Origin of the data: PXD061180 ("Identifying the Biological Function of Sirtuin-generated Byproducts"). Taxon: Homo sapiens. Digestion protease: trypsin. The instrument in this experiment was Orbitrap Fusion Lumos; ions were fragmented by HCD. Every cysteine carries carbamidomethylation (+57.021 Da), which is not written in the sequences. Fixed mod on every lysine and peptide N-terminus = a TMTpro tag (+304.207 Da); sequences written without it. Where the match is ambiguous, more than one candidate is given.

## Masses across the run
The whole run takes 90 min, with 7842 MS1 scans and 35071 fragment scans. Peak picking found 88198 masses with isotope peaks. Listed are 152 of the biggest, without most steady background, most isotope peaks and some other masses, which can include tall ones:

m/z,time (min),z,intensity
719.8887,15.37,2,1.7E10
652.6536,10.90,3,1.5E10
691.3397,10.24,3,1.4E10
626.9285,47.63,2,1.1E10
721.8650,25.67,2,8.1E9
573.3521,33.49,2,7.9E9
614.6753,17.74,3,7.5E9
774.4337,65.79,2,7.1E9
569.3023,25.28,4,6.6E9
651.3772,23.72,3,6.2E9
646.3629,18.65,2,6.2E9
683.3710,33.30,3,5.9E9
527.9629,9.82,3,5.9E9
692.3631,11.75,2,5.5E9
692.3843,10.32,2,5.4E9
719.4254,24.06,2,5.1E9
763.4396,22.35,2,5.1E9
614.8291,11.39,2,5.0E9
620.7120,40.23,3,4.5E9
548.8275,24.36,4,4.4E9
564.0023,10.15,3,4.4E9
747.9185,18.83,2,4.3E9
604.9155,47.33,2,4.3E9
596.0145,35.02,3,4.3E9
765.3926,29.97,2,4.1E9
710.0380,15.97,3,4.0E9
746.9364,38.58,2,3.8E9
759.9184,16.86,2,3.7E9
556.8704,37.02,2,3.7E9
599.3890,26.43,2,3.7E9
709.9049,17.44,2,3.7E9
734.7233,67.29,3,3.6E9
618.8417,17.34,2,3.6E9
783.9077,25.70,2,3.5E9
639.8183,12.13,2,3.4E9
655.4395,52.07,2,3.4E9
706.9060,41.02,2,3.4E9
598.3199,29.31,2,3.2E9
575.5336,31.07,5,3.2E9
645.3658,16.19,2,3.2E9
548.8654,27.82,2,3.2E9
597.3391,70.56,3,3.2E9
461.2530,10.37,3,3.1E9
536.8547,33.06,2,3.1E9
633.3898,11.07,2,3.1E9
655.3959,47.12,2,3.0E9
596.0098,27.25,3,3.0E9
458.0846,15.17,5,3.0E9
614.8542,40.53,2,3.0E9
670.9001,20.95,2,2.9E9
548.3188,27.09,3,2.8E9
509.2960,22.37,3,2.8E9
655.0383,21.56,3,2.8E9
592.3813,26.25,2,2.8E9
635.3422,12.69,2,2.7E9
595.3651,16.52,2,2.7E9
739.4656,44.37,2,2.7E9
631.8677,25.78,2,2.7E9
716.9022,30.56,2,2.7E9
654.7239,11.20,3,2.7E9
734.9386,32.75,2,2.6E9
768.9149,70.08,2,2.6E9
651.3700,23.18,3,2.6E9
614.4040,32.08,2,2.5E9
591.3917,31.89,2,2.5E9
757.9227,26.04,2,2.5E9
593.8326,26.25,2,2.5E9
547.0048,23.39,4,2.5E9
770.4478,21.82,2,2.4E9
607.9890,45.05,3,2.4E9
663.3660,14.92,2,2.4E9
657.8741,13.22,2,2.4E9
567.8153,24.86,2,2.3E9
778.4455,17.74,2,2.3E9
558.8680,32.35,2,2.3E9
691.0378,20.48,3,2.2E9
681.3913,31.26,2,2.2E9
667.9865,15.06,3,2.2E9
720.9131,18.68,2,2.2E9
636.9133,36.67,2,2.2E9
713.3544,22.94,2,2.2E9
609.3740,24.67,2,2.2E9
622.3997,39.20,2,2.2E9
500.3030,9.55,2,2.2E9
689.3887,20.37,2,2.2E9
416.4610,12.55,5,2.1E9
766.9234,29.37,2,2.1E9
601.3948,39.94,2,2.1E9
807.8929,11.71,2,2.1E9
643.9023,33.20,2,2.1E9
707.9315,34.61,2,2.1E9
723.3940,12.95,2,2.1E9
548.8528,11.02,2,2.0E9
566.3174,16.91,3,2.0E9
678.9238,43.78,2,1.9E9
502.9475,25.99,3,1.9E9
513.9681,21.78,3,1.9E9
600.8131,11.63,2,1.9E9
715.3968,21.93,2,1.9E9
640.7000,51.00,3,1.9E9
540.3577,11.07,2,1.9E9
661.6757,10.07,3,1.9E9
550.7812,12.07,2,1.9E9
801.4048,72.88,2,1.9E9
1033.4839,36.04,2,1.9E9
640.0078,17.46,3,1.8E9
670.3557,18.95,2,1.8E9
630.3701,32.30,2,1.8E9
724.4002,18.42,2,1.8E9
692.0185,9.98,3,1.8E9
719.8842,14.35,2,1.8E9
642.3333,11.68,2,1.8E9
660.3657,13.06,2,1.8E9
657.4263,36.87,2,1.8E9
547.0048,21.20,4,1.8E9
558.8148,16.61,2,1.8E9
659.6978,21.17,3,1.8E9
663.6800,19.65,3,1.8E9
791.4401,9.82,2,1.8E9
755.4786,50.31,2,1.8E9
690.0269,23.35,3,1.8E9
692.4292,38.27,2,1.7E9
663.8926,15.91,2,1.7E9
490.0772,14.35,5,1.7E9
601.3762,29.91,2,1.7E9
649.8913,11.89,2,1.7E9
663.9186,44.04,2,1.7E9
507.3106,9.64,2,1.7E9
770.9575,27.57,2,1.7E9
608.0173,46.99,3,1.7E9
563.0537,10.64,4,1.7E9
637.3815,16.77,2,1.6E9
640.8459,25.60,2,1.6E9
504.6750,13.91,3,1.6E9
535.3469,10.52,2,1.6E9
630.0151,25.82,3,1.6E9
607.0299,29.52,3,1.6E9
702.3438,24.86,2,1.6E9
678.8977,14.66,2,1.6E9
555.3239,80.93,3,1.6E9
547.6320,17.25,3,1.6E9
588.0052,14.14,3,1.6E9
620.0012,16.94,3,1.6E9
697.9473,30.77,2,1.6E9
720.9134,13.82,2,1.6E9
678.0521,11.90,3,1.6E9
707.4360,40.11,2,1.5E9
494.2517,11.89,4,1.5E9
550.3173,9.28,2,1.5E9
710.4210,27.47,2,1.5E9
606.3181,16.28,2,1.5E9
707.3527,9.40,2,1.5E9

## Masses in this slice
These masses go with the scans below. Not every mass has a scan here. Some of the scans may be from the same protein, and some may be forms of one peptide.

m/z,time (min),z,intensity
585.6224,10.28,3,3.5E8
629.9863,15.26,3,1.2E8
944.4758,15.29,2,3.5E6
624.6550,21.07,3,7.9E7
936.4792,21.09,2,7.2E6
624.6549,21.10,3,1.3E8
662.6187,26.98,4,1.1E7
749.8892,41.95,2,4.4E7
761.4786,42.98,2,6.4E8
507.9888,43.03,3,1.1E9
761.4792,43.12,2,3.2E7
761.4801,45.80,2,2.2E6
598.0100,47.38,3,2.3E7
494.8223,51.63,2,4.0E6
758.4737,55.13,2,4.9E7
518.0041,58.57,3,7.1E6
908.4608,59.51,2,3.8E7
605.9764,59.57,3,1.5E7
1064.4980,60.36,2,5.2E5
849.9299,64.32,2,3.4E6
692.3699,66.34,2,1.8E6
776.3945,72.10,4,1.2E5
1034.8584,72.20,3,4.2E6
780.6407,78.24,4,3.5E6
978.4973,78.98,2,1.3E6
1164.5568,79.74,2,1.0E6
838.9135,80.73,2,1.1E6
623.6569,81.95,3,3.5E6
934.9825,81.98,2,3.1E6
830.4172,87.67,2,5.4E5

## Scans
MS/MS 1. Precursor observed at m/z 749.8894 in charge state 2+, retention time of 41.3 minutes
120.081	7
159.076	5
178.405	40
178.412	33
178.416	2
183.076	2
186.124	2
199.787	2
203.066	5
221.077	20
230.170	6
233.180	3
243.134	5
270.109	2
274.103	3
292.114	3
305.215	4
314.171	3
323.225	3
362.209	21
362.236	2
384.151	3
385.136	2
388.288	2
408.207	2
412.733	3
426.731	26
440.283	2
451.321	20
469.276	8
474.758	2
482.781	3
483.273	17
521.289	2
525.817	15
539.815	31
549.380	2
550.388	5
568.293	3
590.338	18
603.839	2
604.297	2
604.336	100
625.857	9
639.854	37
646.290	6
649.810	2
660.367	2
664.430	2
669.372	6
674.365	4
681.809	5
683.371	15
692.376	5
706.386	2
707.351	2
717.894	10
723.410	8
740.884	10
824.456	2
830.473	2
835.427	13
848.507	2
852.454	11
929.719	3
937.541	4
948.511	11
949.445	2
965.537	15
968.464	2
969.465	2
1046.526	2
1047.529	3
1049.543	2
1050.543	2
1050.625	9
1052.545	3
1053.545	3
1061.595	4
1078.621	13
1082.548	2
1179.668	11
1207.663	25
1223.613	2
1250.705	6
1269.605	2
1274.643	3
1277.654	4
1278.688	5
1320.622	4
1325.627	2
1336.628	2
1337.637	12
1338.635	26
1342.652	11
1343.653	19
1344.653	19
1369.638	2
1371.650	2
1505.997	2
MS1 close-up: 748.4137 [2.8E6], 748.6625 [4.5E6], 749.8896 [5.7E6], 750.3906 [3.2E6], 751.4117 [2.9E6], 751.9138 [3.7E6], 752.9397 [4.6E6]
Match: RFDEILEASD
Estimated probability: 99%
Ions assigned:
y2 221.077
y3 292.114
b3 723.410
b4 852.454
b5 965.537
b5^2+ 483.273
b6 1078.621
b6^2+ 539.815
b7 1207.663
b7^2+ 604.336
b8^2+ 639.854
b9^2+ 683.371
y2-H2O 203.066
y3-H2O 274.103
b3-NH3 706.386
b4-NH3 835.427
b5-NH3 948.511
b5-NH3^2+ 474.758
b6-NH3 1061.595
b9-H2O^2+ 674.365
a4 824.456
a5 937.541
a6 1050.625
a7 1179.668
parent-H2O^2+ 740.884
int AS 159.076
int EI 243.134
int LEA 314.171
Imm-F 120.081
tag ion 305.215

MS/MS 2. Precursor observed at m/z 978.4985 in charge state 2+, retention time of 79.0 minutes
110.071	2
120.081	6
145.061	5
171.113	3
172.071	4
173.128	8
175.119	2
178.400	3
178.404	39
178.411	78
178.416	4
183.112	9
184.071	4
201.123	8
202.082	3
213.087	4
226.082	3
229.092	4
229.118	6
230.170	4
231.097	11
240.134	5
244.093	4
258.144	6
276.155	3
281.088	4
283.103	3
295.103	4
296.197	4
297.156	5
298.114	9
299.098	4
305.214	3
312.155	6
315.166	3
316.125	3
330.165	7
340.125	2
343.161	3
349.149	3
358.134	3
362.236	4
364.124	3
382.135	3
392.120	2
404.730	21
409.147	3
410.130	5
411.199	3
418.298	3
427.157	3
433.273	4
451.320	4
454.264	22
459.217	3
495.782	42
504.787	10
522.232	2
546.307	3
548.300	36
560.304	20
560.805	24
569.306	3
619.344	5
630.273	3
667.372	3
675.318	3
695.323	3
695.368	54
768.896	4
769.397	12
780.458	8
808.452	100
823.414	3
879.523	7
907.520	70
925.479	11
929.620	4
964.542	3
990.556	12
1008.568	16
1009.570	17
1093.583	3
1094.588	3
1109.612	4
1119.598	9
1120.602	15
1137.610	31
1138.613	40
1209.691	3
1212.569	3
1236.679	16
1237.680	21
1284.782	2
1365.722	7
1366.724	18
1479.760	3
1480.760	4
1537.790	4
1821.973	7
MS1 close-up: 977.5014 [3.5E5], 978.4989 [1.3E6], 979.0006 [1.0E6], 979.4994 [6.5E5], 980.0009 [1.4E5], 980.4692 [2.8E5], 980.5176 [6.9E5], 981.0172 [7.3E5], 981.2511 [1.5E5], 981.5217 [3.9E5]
Match: GADFLVTEVENGGSLGS
Estimated probability: 99%
Ions assigned:
y3 276.155
b1 362.236
b2 433.273
b3 548.300
b4 695.368
b5 808.452
b6 907.520
b7 1008.568
b8 1137.610
b9 1236.679
b10 1365.722
b11 1479.760
y2-H2O 145.061
y3-H2O 258.144
y6-H2O 459.217
b7-H2O 990.556
b8-H2O 1119.598
a4 667.372
a5 780.458
a6 879.523
a8 1109.612
int GGS-H2O 184.071
int GGS 202.082
int NGG 229.092
int VTE-H2O 312.155
int GGSL 315.166
int NGGS 316.125
int VTE 330.165
int VEN 343.161
int ENGG 358.134
Imm-F 120.081
tag ion 305.214
b7 isotope 1009.570
b8 isotope 1138.613
b9 isotope 1237.680
b11 isotope 1480.760

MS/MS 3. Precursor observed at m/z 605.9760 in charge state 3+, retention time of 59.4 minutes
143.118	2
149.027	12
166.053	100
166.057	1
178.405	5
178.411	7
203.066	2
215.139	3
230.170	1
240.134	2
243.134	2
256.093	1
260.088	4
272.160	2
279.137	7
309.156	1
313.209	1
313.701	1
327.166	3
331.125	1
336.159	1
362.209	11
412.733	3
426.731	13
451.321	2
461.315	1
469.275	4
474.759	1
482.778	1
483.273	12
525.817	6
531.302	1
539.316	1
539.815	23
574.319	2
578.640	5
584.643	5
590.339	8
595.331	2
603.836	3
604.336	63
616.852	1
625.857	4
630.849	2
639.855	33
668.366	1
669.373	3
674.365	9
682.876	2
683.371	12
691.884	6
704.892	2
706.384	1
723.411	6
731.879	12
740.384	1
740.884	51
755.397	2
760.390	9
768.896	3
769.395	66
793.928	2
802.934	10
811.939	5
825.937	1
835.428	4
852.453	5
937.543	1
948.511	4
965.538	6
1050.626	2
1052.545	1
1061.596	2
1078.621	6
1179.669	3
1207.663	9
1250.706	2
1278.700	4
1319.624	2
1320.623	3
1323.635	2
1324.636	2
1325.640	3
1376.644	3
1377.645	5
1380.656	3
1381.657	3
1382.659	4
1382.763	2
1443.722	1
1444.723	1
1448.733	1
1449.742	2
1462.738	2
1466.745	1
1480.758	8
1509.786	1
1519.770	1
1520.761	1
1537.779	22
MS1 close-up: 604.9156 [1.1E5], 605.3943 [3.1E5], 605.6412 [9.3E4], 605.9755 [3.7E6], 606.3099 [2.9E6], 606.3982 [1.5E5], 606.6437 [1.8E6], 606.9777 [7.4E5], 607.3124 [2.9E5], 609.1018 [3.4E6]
Compared with scan 1, this peptide measures about 317.14 Da heavier. The peaks in common include scan 1's b5, b5^2+, b6, b6^2+, b7, b7^2+, b8^2+ and b9^2+.
Match: RFDEILEASDGIM(ox)
Estimated probability: 99%
Ions assigned:
y1 166.053
y2 279.137
y3 336.159
b1 461.315
b3 723.411
b3^2+ 362.209
b4 852.453
b4^2+ 426.731
b5 965.538
b5^2+ 483.273
b6 1078.621
b6^2+ 539.815
b7 1207.663
b7^2+ 604.336
b8 1278.700
b8^2+ 639.855
b9^2+ 683.371
b10 1480.758
b10^2+ 740.884
b11 1537.779
b11^2+ 769.395
b12^2+ 825.937
y2-CH4SO 215.139
y3-CH4SO 272.160
b3-NH3 706.384
b4-NH3 835.428
b5-NH3 948.511
b5-NH3^2+ 474.759
b6-NH3 1061.596
b6-NH3^2+ 531.302
b7-H2O^2+ 595.331
b8-H2O^2+ 630.849
b9-H2O^2+ 674.365
b10-H2O 1462.738
b10-H2O^2+ 731.879
b11-H2O 1519.770
b11-NH3 1520.761
b11-H2O^2+ 760.390
a5 937.543
a6 1050.626
a7 1179.669
a8 1250.706
a11 1509.786
parent-CH4SO^3+ 584.643
int SD 203.066
int EI 243.134
int SDG 260.088
int ASDG 331.125

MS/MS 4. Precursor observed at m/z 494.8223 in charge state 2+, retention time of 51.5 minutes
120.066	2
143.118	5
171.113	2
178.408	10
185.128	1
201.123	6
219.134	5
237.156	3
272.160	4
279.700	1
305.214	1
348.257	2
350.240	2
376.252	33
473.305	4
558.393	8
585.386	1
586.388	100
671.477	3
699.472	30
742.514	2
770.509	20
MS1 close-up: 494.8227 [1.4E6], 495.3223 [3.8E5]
Match: APIIAVT
Estimated probability: 99%
Ions assigned:
y1 120.066
y2 219.134
b1 376.252
b2 473.305
b3 586.388
b4 699.472
b5 770.509
y2-H2O 201.123
y3-H2O 272.160
a1 348.257
a3 558.393
a4 671.477
a5 742.514
int AV-CO 143.118
int AV 171.113
int IA 185.128
tag ion 305.214

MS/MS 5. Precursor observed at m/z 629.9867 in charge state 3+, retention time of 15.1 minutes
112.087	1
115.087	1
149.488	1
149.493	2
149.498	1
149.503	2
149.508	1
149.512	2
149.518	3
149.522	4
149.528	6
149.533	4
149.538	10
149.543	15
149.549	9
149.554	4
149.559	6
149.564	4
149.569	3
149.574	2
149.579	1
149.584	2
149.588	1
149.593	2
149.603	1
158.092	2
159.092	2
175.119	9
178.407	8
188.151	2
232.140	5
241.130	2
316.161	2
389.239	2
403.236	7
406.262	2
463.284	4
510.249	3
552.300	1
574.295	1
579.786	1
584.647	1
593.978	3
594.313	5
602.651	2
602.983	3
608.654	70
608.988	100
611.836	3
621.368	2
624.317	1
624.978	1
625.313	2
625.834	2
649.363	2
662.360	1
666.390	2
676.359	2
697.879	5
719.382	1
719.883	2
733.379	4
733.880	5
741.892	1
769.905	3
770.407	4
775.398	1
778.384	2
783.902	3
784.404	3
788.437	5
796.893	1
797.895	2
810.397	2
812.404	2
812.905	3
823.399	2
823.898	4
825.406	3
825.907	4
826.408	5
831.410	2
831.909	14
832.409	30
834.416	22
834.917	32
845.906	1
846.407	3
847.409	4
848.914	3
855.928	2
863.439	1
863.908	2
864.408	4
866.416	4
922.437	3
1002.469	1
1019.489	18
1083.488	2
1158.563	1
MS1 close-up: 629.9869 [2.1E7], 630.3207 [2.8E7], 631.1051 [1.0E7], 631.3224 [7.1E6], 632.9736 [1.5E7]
Match: TGWRPGSGFTNTM(ox)R
Estimated probability: 90%
Ions assigned:
y1 175.119
y10 1083.488
b1 406.262
b2 463.284
b3 649.363
b4^2+ 403.236
b8^2+ 552.300
b9^2+ 625.834
b10^2+ 676.359
b11^2+ 733.379
b12^2+ 783.902
y1-NH3 158.092
y5-CH4SO 574.295
y7-CH4SO 778.384
y9-CH4SO 922.437
y10-CH4SO 1019.489
b4-NH3 788.437
b13-NH3^2+ 848.914
a3 621.368
parent-CH4SO^3+ 608.654
parent-NH3^3+ 624.317
Imm-R-NH3 112.087
Imm-W 159.092
parent-CH4SO^3+ isotope 608.988
b11^2+ isotope 733.880
b12^2+ isotope 784.404

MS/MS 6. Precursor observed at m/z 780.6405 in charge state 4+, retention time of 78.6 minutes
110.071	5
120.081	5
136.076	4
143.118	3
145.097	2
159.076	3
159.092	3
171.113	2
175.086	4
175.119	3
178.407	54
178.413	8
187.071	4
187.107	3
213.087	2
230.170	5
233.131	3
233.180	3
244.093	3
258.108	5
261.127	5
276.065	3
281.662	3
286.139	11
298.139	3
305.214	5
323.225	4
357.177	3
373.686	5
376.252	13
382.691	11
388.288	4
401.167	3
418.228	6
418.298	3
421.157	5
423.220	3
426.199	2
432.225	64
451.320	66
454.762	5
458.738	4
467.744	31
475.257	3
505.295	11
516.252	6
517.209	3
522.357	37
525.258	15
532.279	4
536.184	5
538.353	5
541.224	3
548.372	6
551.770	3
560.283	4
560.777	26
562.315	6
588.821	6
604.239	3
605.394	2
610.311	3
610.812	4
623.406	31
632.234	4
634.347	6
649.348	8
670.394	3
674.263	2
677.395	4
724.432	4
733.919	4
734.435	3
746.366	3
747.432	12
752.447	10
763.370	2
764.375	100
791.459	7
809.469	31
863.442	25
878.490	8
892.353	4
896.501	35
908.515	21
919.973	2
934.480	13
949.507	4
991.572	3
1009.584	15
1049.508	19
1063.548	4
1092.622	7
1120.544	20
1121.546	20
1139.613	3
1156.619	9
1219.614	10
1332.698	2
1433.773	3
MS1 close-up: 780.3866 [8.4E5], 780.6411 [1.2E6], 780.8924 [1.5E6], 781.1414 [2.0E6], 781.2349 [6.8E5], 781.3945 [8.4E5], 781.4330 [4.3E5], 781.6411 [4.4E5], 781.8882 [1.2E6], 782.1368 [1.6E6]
Match: AEGSDVAN(deam)AVLDGADCIM(ox)LSGETAK
Estimated probability: 99%
Ions assigned:
y1 451.320
y2 522.357
y3 623.406
y4 752.447
y5 809.469
y6 896.501
y7 1009.584
y8 1156.619
b1 376.252
b2 505.295
b3 562.315
b4 649.348
b5 764.375
b6 863.442
b7 934.480
b8 1049.508
b9 1120.544
b10 1219.614
b11 1332.698
y3-H2O 605.394
y4-H2O 734.435
y5-H2O 791.459
y6-H2O 878.490
y7-H2O 991.572
y8-CH4SO 1092.622
b5-H2O 746.366
int VA-CO 143.118
int EG-CO 159.076
int VA 171.113
int EG 187.071
int IM(ox)-CO 233.131
int DGA 244.093
int AN(deam)A 258.108
int IM(ox) 261.127
int DC 276.065
int DVA 286.139
int VAN(deam)A 357.177
int DVAN(deam) 401.167
int CIM(ox) 421.157
int DCIM(ox) 536.184
tag ion 305.214
b9 isotope 1121.546

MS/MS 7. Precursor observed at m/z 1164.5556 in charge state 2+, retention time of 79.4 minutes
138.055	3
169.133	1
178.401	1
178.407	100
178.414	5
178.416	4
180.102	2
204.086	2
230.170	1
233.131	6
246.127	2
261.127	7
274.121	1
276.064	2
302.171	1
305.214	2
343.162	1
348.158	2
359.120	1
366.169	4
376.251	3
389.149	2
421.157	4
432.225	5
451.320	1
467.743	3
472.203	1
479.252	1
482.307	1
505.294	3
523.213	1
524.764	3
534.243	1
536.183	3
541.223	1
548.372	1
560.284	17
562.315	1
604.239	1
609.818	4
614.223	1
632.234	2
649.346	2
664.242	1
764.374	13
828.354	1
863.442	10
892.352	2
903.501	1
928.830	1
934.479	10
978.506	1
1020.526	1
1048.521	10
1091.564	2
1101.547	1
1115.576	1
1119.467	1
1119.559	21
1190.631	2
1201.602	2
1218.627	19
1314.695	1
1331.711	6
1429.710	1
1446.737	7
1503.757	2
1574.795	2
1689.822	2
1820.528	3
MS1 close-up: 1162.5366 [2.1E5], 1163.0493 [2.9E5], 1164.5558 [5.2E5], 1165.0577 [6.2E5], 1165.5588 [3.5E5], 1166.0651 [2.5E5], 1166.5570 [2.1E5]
Against scan 6, the neutral mass is about 791.44 Da lighter. The peaks in common include that scan's b1, b2, b3, b4, b5, b6 and b7.
Match: AEGSDVANAVLDGADCIM(ox)LS
Estimated probability: 99%
Ions assigned:
y3 366.169
y4 479.252
b1 376.251
b2 505.294
b3 562.315
b4 649.346
b5 764.374
b6 863.442
b7 934.479
b8 1048.521
b9 1119.559
b10 1218.627
b11 1331.711
b12 1446.737
b13 1503.757
b14 1574.795
b15 1689.822
y3-CH4SO 302.171
y3-H2O 348.158
b9-H2O 1101.547
b10-NH3 1201.602
b11-NH3 1314.695
b12-NH3 1429.710
a8 1020.526
a9 1091.564
a10 1190.631
int DGAD 359.120
int DCI 389.149
int CIM(ox) 421.157
int CIM(ox)L 534.243
int DCIM(ox) 536.183
tag ion 305.214

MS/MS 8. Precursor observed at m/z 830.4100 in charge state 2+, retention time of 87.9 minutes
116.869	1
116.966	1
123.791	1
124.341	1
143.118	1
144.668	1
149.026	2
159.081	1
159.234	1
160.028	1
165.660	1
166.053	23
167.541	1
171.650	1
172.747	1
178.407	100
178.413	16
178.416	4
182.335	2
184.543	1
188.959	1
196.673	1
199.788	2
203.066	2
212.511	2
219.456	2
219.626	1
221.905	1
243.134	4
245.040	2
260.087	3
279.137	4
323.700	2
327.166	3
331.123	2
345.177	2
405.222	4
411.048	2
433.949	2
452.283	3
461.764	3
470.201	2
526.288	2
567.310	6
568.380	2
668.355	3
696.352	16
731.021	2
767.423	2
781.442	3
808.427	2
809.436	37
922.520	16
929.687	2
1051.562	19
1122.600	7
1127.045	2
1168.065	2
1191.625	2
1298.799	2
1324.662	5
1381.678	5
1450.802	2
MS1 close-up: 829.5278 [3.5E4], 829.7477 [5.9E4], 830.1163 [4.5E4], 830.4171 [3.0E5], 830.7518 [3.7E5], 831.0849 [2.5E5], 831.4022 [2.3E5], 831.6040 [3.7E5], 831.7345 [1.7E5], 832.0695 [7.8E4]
Against scan 3, this peptide measures about 156.10 Da lighter. The peaks in common include that scan's y1 and y2. Shifted by that mass: scan 3's b3 to 567.310 (b2 here), b4 to 696.352 (b3 here), b5 to 809.436 (b4 here), b6 to 922.520 (b5 here), b7 to 1051.562 (b6 here).
Match: FDEILEASDGIM(ox)
Estimated probability: 99%
Ions assigned:
y1 166.053
y2 279.137
b1 452.283
b2 567.310
b3 696.352
b4 809.436
b5 922.520
b6 1051.562
b7 1122.600
b9 1324.662
b10 1381.678
b8-H2O 1191.625
a3 668.355
a4 781.442
int SD 203.066
int EI 243.134
int SDG 260.087
int ASDG 331.123

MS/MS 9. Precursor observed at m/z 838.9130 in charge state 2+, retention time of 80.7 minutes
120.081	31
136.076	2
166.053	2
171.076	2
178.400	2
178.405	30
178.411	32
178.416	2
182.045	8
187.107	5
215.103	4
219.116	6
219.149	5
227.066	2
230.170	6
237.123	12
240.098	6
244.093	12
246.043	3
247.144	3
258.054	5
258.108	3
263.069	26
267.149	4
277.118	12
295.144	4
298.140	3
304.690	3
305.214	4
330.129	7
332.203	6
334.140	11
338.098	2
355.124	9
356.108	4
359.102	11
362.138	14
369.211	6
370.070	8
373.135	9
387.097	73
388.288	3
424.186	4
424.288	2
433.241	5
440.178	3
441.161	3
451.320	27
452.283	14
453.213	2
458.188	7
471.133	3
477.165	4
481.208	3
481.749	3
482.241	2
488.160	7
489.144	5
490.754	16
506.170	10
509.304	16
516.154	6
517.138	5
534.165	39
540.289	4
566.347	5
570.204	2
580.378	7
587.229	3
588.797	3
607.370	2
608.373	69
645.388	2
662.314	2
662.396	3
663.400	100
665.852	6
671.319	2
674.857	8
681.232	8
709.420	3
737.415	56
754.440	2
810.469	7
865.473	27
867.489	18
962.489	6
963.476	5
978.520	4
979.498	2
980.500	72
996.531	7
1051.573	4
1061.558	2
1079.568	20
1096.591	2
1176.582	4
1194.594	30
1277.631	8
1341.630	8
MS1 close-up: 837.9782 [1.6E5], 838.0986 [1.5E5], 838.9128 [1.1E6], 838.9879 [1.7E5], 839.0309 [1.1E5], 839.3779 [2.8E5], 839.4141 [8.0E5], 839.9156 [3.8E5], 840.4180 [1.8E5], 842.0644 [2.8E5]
Match: FGVEQDVDM(ox)VFA
Estimated probability: 99%
Ions assigned:
y2 237.123
b1 452.283
b2 509.304
b3 608.373
b4 737.415
b5 865.473
b6 980.500
b7 1079.568
b8 1194.594
b9 1341.630
b6-H2O 962.489
b6-NH3 963.476
b7-H2O 1061.558
b8-H2O 1176.582
b9-CH4SO 1277.631
a1 424.288
a3 580.378
a4 709.420
a7 1051.573
int DVD 330.129
int EQD-H2O 355.124
int VDM(ox) 362.138
int EQD 373.135
int QDVD 458.188
int DVDM(ox) 477.165
Imm-F 120.081
tag ion 305.214

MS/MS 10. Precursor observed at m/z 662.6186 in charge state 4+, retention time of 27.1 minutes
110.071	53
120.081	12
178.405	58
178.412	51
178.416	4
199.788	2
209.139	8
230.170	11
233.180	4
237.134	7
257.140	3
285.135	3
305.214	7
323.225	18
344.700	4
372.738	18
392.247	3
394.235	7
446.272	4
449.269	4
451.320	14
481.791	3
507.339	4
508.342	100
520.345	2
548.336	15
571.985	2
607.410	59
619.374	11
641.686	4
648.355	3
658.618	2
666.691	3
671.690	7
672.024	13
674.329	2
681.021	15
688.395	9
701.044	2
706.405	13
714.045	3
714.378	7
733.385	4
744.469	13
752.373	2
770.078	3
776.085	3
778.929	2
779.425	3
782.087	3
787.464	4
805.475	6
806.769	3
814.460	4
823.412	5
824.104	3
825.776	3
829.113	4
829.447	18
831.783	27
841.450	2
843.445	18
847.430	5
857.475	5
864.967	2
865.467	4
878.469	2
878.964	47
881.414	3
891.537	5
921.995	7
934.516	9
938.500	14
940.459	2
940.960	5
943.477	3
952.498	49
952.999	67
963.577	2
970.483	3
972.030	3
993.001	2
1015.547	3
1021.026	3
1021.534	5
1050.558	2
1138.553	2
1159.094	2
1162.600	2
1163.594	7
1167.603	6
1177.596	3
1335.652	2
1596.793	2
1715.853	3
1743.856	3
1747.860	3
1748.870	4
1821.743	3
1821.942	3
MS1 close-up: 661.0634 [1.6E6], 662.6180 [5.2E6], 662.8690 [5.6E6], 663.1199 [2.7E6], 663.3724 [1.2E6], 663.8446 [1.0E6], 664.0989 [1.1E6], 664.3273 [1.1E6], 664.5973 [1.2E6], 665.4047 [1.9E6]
Match: none found

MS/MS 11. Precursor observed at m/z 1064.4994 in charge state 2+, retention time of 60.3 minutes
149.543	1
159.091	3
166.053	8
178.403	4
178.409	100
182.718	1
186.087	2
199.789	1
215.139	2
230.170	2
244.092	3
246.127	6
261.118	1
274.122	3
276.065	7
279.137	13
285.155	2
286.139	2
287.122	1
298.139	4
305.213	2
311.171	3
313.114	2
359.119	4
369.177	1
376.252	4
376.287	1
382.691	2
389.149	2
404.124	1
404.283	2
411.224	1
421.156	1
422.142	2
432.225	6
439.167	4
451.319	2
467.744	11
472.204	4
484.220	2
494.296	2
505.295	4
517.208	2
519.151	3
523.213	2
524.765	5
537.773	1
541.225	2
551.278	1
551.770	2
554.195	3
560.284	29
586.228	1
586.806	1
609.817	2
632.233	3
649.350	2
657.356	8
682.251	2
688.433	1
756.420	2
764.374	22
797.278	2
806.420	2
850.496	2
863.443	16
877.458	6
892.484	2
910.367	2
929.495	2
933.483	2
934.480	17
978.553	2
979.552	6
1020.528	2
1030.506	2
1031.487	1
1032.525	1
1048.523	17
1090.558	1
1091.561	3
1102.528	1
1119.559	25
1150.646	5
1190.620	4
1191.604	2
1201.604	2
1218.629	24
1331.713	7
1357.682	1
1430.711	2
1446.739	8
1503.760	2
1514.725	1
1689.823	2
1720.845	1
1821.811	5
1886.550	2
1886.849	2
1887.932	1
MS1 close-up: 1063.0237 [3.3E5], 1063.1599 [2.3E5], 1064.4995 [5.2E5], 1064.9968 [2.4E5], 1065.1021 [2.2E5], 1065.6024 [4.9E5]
Compared with scan 7, this peptide measures about 200.11 Da lighter. Recurring here: that scan's b7, b8, b9, b10, b11, b12, b13 and b15. Shifted by that mass: that scan's y3 to 166.053 (y1 here), y4 to 279.137 (y2 here).
Match: AEGSDVANAVLDGADCIM(ox)
Estimated probability: 99%
Ions assigned:
y1 166.053
y2 279.137
y3 439.167
y4 554.195
y6 682.251
y7 797.278
y8 910.367
b1 376.252
b2 505.295
b4 649.350
b5 764.374
b6 863.443
b7 934.480
b8 1048.523
b9 1119.559
b10 1218.629
b11 1331.713
b12 1446.739
b13 1503.760
b15 1689.823
y2-CH4SO 215.139
y3-H2O 421.156
b8-H2O 1030.506
b8-NH3 1031.487
b9-NH3 1102.528
b10-NH3 1201.604
a8 1020.528
a9 1091.561
int DGA 244.092
int VAN 285.155
int DVA 286.139
int DGAD 359.119
int DCI 389.149
int GADC 404.124
tag ion 305.213

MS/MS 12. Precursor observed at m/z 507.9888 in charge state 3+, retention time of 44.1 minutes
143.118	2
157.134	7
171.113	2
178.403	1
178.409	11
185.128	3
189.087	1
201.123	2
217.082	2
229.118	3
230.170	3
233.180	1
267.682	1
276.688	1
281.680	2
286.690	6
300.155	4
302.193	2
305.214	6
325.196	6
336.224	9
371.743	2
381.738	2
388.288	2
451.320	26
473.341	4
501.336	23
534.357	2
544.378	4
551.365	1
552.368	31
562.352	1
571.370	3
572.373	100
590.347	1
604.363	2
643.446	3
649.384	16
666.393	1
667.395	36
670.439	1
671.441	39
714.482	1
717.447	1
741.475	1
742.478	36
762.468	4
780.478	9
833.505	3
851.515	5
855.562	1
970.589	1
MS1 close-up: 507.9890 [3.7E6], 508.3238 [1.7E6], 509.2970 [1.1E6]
Match: PVAVALDTK
Estimated probability: 99%
Ions assigned:
y1 451.320
y2 552.368
y2^2+ 276.688
y3 667.395
y4 780.478
y5 851.515
b2 501.336
b3 572.373
b4 671.441
b5 742.478
b6 855.562
b7 970.589
y2-H2O 534.357
y2-H2O^2+ 267.682
y3-H2O 649.384
y3-H2O^2+ 325.196
y4-H2O 762.468
y4-H2O^2+ 381.738
y5-H2O 833.505
a2 473.341
a3 544.378
a4 643.446
a5 714.482
int VA-CO 143.118
int AL-CO 157.134
int VA 171.113
int AL 185.128
int DT-CO 189.087
int LD-CO 201.123
int DT 217.082
int LD 229.118
int ALD 300.155
tag ion 305.214

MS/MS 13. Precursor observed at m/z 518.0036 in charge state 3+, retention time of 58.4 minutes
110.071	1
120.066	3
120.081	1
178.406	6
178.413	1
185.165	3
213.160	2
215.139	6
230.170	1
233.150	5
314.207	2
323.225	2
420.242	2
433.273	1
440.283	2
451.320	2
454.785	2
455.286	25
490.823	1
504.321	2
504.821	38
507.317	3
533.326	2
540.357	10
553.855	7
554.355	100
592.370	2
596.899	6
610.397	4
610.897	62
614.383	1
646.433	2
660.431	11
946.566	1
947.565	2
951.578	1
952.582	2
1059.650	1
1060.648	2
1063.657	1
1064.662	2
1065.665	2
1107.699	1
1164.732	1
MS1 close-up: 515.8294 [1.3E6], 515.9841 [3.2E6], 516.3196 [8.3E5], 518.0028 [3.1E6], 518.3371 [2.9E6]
Match: KGDVVIVLT
Estimated probability: 99%
Ions assigned:
y1 120.066
y2 233.150
b3^2+ 455.286
b4^2+ 504.821
b5 1107.699
b5^2+ 554.355
b6^2+ 610.897
b7^2+ 660.431
y2-H2O 215.139
y3-H2O 314.207
int VI-CO 185.165
int VI 213.160

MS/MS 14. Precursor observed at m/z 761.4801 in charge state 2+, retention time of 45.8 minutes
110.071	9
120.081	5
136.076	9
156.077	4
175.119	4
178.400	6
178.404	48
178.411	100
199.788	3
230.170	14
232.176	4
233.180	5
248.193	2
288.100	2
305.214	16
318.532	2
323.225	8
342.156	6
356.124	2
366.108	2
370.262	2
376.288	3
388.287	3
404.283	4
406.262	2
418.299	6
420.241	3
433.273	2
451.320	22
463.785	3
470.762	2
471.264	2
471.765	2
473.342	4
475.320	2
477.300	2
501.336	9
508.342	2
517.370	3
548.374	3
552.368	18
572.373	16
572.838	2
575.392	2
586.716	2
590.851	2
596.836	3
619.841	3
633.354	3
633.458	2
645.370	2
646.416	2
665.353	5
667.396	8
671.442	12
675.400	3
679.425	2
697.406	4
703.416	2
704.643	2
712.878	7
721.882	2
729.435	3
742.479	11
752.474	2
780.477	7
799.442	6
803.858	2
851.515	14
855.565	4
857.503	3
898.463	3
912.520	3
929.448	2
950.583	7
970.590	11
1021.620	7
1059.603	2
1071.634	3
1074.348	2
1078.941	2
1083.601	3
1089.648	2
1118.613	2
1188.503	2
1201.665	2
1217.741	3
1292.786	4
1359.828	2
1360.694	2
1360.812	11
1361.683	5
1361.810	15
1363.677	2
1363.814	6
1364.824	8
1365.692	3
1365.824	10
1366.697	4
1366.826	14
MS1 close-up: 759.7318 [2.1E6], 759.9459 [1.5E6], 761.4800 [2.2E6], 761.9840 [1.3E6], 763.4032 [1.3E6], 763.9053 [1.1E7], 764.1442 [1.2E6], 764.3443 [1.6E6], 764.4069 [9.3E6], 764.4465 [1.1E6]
The same neutral mass as scan 12, in a different charge state, but 2 min later. Recurring here: scan 12's b5, b6, b7, y1, y2, y3, y4 and y5.
Match: PVAVALDTK
Estimated probability: 99%
Ions assigned:
y1 451.320
y2 552.368
y3 667.396
y4 780.477
y5 851.515
y6 950.583
y7 1021.620
b2 501.336
b3 572.373
b4 671.442
b5 742.479
b6 855.565
b7 970.590
b8 1071.634
a2 473.342
parent-H2O^2+ 752.474
tag ion 305.214

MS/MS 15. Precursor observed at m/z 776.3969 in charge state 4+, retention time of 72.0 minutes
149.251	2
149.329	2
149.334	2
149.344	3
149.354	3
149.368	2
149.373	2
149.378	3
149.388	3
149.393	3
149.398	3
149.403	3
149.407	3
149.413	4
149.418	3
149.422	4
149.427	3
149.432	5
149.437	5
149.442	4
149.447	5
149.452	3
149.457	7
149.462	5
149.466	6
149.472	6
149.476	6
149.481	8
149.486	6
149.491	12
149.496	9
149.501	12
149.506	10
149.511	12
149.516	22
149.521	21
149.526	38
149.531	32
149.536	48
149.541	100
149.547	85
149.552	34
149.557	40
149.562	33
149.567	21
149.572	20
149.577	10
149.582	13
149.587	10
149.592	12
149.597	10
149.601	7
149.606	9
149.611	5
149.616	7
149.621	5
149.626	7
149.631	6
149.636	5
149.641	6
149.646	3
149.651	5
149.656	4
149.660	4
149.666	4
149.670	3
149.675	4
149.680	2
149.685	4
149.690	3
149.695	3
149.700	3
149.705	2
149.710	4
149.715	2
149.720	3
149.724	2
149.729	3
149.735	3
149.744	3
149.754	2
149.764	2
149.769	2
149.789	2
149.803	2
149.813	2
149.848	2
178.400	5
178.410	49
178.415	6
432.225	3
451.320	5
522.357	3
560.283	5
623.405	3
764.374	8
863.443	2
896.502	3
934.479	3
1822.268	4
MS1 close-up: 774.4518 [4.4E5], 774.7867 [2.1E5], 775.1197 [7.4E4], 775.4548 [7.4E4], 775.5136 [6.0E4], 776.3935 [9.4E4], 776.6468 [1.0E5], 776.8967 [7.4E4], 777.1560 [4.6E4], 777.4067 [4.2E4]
Against scan 6, the neutral mass is about 16.97 Da lighter. Recurring here: scan 6's b5, b6, b7, y1, y2, y3 and y6.
Match: AEGSDVANAVLDGADCIMLSGETAK
Estimated probability: 90%
Ions assigned:
y1 451.320
y2 522.357
y3 623.405
y6 896.502
b5 764.374
b6 863.443
b7 934.479

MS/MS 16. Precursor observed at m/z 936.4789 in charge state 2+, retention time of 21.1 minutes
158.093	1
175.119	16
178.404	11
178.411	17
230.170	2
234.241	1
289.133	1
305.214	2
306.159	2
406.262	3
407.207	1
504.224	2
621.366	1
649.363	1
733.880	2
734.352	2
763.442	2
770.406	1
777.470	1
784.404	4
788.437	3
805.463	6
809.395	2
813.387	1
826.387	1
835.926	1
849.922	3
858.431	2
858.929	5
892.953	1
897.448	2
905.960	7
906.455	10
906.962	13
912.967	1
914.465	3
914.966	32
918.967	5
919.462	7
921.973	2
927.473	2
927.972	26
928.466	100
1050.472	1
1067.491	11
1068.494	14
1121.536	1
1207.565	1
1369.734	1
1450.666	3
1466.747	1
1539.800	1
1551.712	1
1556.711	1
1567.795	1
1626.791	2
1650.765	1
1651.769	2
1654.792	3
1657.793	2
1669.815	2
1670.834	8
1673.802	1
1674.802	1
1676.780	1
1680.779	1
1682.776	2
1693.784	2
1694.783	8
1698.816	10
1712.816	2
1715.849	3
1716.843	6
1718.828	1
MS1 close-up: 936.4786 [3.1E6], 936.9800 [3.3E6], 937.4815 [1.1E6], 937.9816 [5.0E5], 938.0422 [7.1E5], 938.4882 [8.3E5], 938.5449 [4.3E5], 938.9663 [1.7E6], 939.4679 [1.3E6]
Against scan 5, this peptide measures about 16.00 Da lighter. The peaks in common include scan 5's b1, b3 and y1. Shifted by that mass: scan 5's y10 to 1067.491.
Match: TGWRPGSGFTNTMR
Estimated probability: 99%
Ions assigned:
y1 175.119
y2 306.159
y3 407.207
y7 826.387
y10 1067.491
b1 406.262
b3 649.363
b4 805.463
y1-NH3 158.093
y2-NH3 289.133
y4-NH3 504.224
y10-NH3 1050.472
b4-NH3 788.437
a3 621.366
a4 777.470
parent-H2O^2+ 927.473
parent-NH3^2+ 927.972
tag ion 305.214
y10 isotope 1068.494

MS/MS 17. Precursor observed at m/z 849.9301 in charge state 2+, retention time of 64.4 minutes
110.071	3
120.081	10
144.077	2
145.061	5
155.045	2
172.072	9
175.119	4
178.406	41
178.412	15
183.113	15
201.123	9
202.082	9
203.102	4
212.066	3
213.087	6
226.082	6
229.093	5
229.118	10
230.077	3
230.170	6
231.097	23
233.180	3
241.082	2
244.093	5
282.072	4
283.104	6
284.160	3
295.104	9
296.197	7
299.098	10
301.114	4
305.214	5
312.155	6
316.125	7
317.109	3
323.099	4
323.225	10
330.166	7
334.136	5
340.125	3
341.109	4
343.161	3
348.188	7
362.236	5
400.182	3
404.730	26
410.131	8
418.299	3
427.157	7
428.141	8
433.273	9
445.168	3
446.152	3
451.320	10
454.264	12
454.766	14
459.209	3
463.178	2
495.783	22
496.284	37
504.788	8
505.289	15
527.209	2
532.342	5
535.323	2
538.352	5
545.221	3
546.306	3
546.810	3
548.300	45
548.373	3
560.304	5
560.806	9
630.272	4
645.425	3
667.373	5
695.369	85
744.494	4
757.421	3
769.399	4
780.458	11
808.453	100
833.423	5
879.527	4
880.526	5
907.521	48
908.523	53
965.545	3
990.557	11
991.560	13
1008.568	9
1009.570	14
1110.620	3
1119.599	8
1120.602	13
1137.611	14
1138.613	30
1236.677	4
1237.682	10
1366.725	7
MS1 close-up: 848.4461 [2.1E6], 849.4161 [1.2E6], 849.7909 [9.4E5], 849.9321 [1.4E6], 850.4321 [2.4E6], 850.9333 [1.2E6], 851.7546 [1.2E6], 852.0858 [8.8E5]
Relative to scan 2, this peptide measures about 257.14 Da lighter. Recurring here: scan 2's b2, b3, b4, b5, b6, b7, b8 and b9.
Match: GADFLVTEVENGGS
Estimated probability: 99%
Ions assigned:
y4 334.136
y5 463.178
b1 362.236
b2 433.273
b3 548.300
b4 695.369
b5 808.453
b6 907.521
b7 1008.568
b8 1137.611
b9 1236.677
y2-H2O 145.061
y3-H2O 202.082
y4-H2O 316.125
y4-NH3 317.109
y5-H2O 445.168
y5-NH3 446.152
y6-NH3 545.221
b7-H2O 990.557
b8-H2O 1119.599
a4 667.373
a5 780.458
a6 879.527
int NGG 229.093
int ENG-H2O 283.104
int ENG 301.114
int VTE-H2O 312.155
int VTE 330.166
int VEN 343.161
int VENG 400.182
int TEVE 459.209
Imm-F 120.081
tag ion 305.214
b6 isotope 908.523
b7-H2O isotope 991.560

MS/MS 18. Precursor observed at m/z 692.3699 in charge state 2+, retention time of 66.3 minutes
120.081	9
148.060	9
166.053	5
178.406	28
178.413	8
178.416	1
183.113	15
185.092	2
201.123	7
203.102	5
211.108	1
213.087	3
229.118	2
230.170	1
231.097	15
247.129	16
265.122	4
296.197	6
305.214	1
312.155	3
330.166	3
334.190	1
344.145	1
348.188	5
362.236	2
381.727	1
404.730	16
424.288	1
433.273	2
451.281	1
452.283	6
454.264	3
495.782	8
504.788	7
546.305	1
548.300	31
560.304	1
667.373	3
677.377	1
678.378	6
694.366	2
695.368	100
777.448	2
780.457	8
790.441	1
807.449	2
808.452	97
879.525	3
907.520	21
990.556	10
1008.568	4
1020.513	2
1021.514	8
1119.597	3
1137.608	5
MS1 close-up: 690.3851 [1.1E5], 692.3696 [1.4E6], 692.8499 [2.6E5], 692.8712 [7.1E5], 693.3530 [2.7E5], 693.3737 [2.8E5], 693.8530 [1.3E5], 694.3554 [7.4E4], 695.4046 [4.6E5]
Against scan 17, this peptide measures about 315.12 Da lighter. Recurring here: scan 17's b1, b2, b3, b4, b5, b6, b7 and b8. Shifted by that mass: scan 17's y5 to 148.060 (y1 here).
Match: GADFLVTEVE
Estimated probability: 99%
Ions assigned:
y1 148.060
y2 247.129
b1 362.236
b2 433.273
b3 548.300
b4 695.368
b5 808.452
b6 907.520
b7 1008.568
b8 1137.608
y2-H2O 229.118
b5-H2O 790.441
b7-H2O 990.556
b8-H2O 1119.597
a4 667.373
a5 780.457
a6 879.525
int VT-H2O 183.113
int VT 201.123
int TE-CO 203.102
int TE-H2O 213.087
int TE 231.097
int VTE-H2O 312.155
int VTE 330.166
Imm-F 120.081
tag ion 305.214

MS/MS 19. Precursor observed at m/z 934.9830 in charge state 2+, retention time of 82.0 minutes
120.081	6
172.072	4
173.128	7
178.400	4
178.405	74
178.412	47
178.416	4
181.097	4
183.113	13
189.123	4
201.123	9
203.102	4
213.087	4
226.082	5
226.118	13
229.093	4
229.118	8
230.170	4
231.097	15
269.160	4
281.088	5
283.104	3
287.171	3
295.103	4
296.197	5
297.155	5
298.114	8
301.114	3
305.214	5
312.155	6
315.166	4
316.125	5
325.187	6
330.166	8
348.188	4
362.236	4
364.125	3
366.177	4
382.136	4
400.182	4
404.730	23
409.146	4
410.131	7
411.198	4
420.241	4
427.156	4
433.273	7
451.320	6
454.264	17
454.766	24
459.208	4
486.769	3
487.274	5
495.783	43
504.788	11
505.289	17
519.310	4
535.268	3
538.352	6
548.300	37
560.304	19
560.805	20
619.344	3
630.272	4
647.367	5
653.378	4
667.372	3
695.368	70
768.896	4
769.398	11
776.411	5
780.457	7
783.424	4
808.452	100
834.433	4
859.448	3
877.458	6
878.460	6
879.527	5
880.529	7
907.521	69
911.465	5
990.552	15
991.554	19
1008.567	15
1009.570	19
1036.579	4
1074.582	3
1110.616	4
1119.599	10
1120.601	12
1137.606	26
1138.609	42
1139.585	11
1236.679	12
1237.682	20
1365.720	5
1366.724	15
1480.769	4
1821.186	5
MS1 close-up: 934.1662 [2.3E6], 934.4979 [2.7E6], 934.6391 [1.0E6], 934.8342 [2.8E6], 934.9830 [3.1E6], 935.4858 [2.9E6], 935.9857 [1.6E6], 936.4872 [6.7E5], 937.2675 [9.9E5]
Against scan 2, the neutral mass is about 87.03 Da lighter. The peaks in common include that scan's b3, b4, b5, b6, b7, b8, b9 and b10. Moved by the same mass: that scan's y3 to 189.123 (y2 here).
Match: GADFLVTEVENGGSLG
Estimated probability: 99%
Ions assigned:
y2 189.123
b1 362.236
b2 433.273
b3 548.300
b4 695.368
b5 808.452
b6 907.521
b7 1008.567
b8 1137.606
b9 1236.679
b10 1365.720
y4-H2O 315.166
b7-H2O 990.552
b8-H2O 1119.599
a4 667.372
a5 780.457
a6 879.527
int NGG 229.093
int ENG-H2O 283.104
int ENG 301.114
int VTE-H2O 312.155
int NGGS 316.125
int VTE 330.166
int VENG 400.182
int TEVE 459.208
Imm-F 120.081
tag ion 305.214
b8-H2O isotope 1120.601

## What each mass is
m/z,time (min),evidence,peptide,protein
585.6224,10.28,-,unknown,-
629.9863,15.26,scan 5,TGWRPGSGFTNTM(ox)R,PKM
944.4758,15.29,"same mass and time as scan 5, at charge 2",TGWRPGSGFTNTM(ox)R,PKM
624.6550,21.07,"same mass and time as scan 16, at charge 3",TGWRPGSGFTNTMR,PKM
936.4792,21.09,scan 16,TGWRPGSGFTNTMR,PKM
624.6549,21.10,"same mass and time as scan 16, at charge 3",TGWRPGSGFTNTMR,PKM
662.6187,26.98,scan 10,unknown,-
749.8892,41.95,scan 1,RFDEILEASD,PKM
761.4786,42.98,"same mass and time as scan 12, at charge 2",PVAVALDTK,PKM
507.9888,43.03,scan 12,PVAVALDTK,PKM
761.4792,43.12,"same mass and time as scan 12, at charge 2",PVAVALDTK,PKM
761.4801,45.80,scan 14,PVAVALDTK,PKM
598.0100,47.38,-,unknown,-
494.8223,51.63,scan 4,APIIAVT,PKM
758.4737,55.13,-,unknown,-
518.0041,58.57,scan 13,KGDVVIVLT,PKM
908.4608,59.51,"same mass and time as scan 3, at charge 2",RFDEILEASDGIM(ox),PKM
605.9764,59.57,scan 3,RFDEILEASDGIM(ox),PKM
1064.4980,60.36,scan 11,AEGSDVANAVLDGADCIM(ox),PKM
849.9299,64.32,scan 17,GADFLVTEVENGGS,PKM
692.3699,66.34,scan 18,GADFLVTEVE,PKM
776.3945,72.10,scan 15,AEGSDVANAVLDGADCIMLSGETAK,PKM
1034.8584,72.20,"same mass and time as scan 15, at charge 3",AEGSDVANAVLDGADCIMLSGETAK,PKM
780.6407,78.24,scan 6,AEGSDVAN(deam)AVLDGADCIM(ox)LSGETAK,PKM
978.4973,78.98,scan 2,GADFLVTEVENGGSLGS,PKM
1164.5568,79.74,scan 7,AEGSDVANAVLDGADCIM(ox)LS,PKM
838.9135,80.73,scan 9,FGVEQDVDM(ox)VFA,PKM
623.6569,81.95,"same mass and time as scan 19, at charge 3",GADFLVTEVENGGSLG,PKM
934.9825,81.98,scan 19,GADFLVTEVENGGSLG,PKM
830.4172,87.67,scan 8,FDEILEASDGIM(ox),PKM

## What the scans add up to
- Scans 1, 2, 3, 4, 5, 6, 7, 8, 9, 11, 12, 13, 14, 15, 16, 17, 18 and 19: 15 peptides of Pyruvate kinase PKM (PKM, P14618). These scans cover residues 107-115, 189-205, 231-242, 279-291, 343-367, 448-454 and 505-526 of its 531 residues.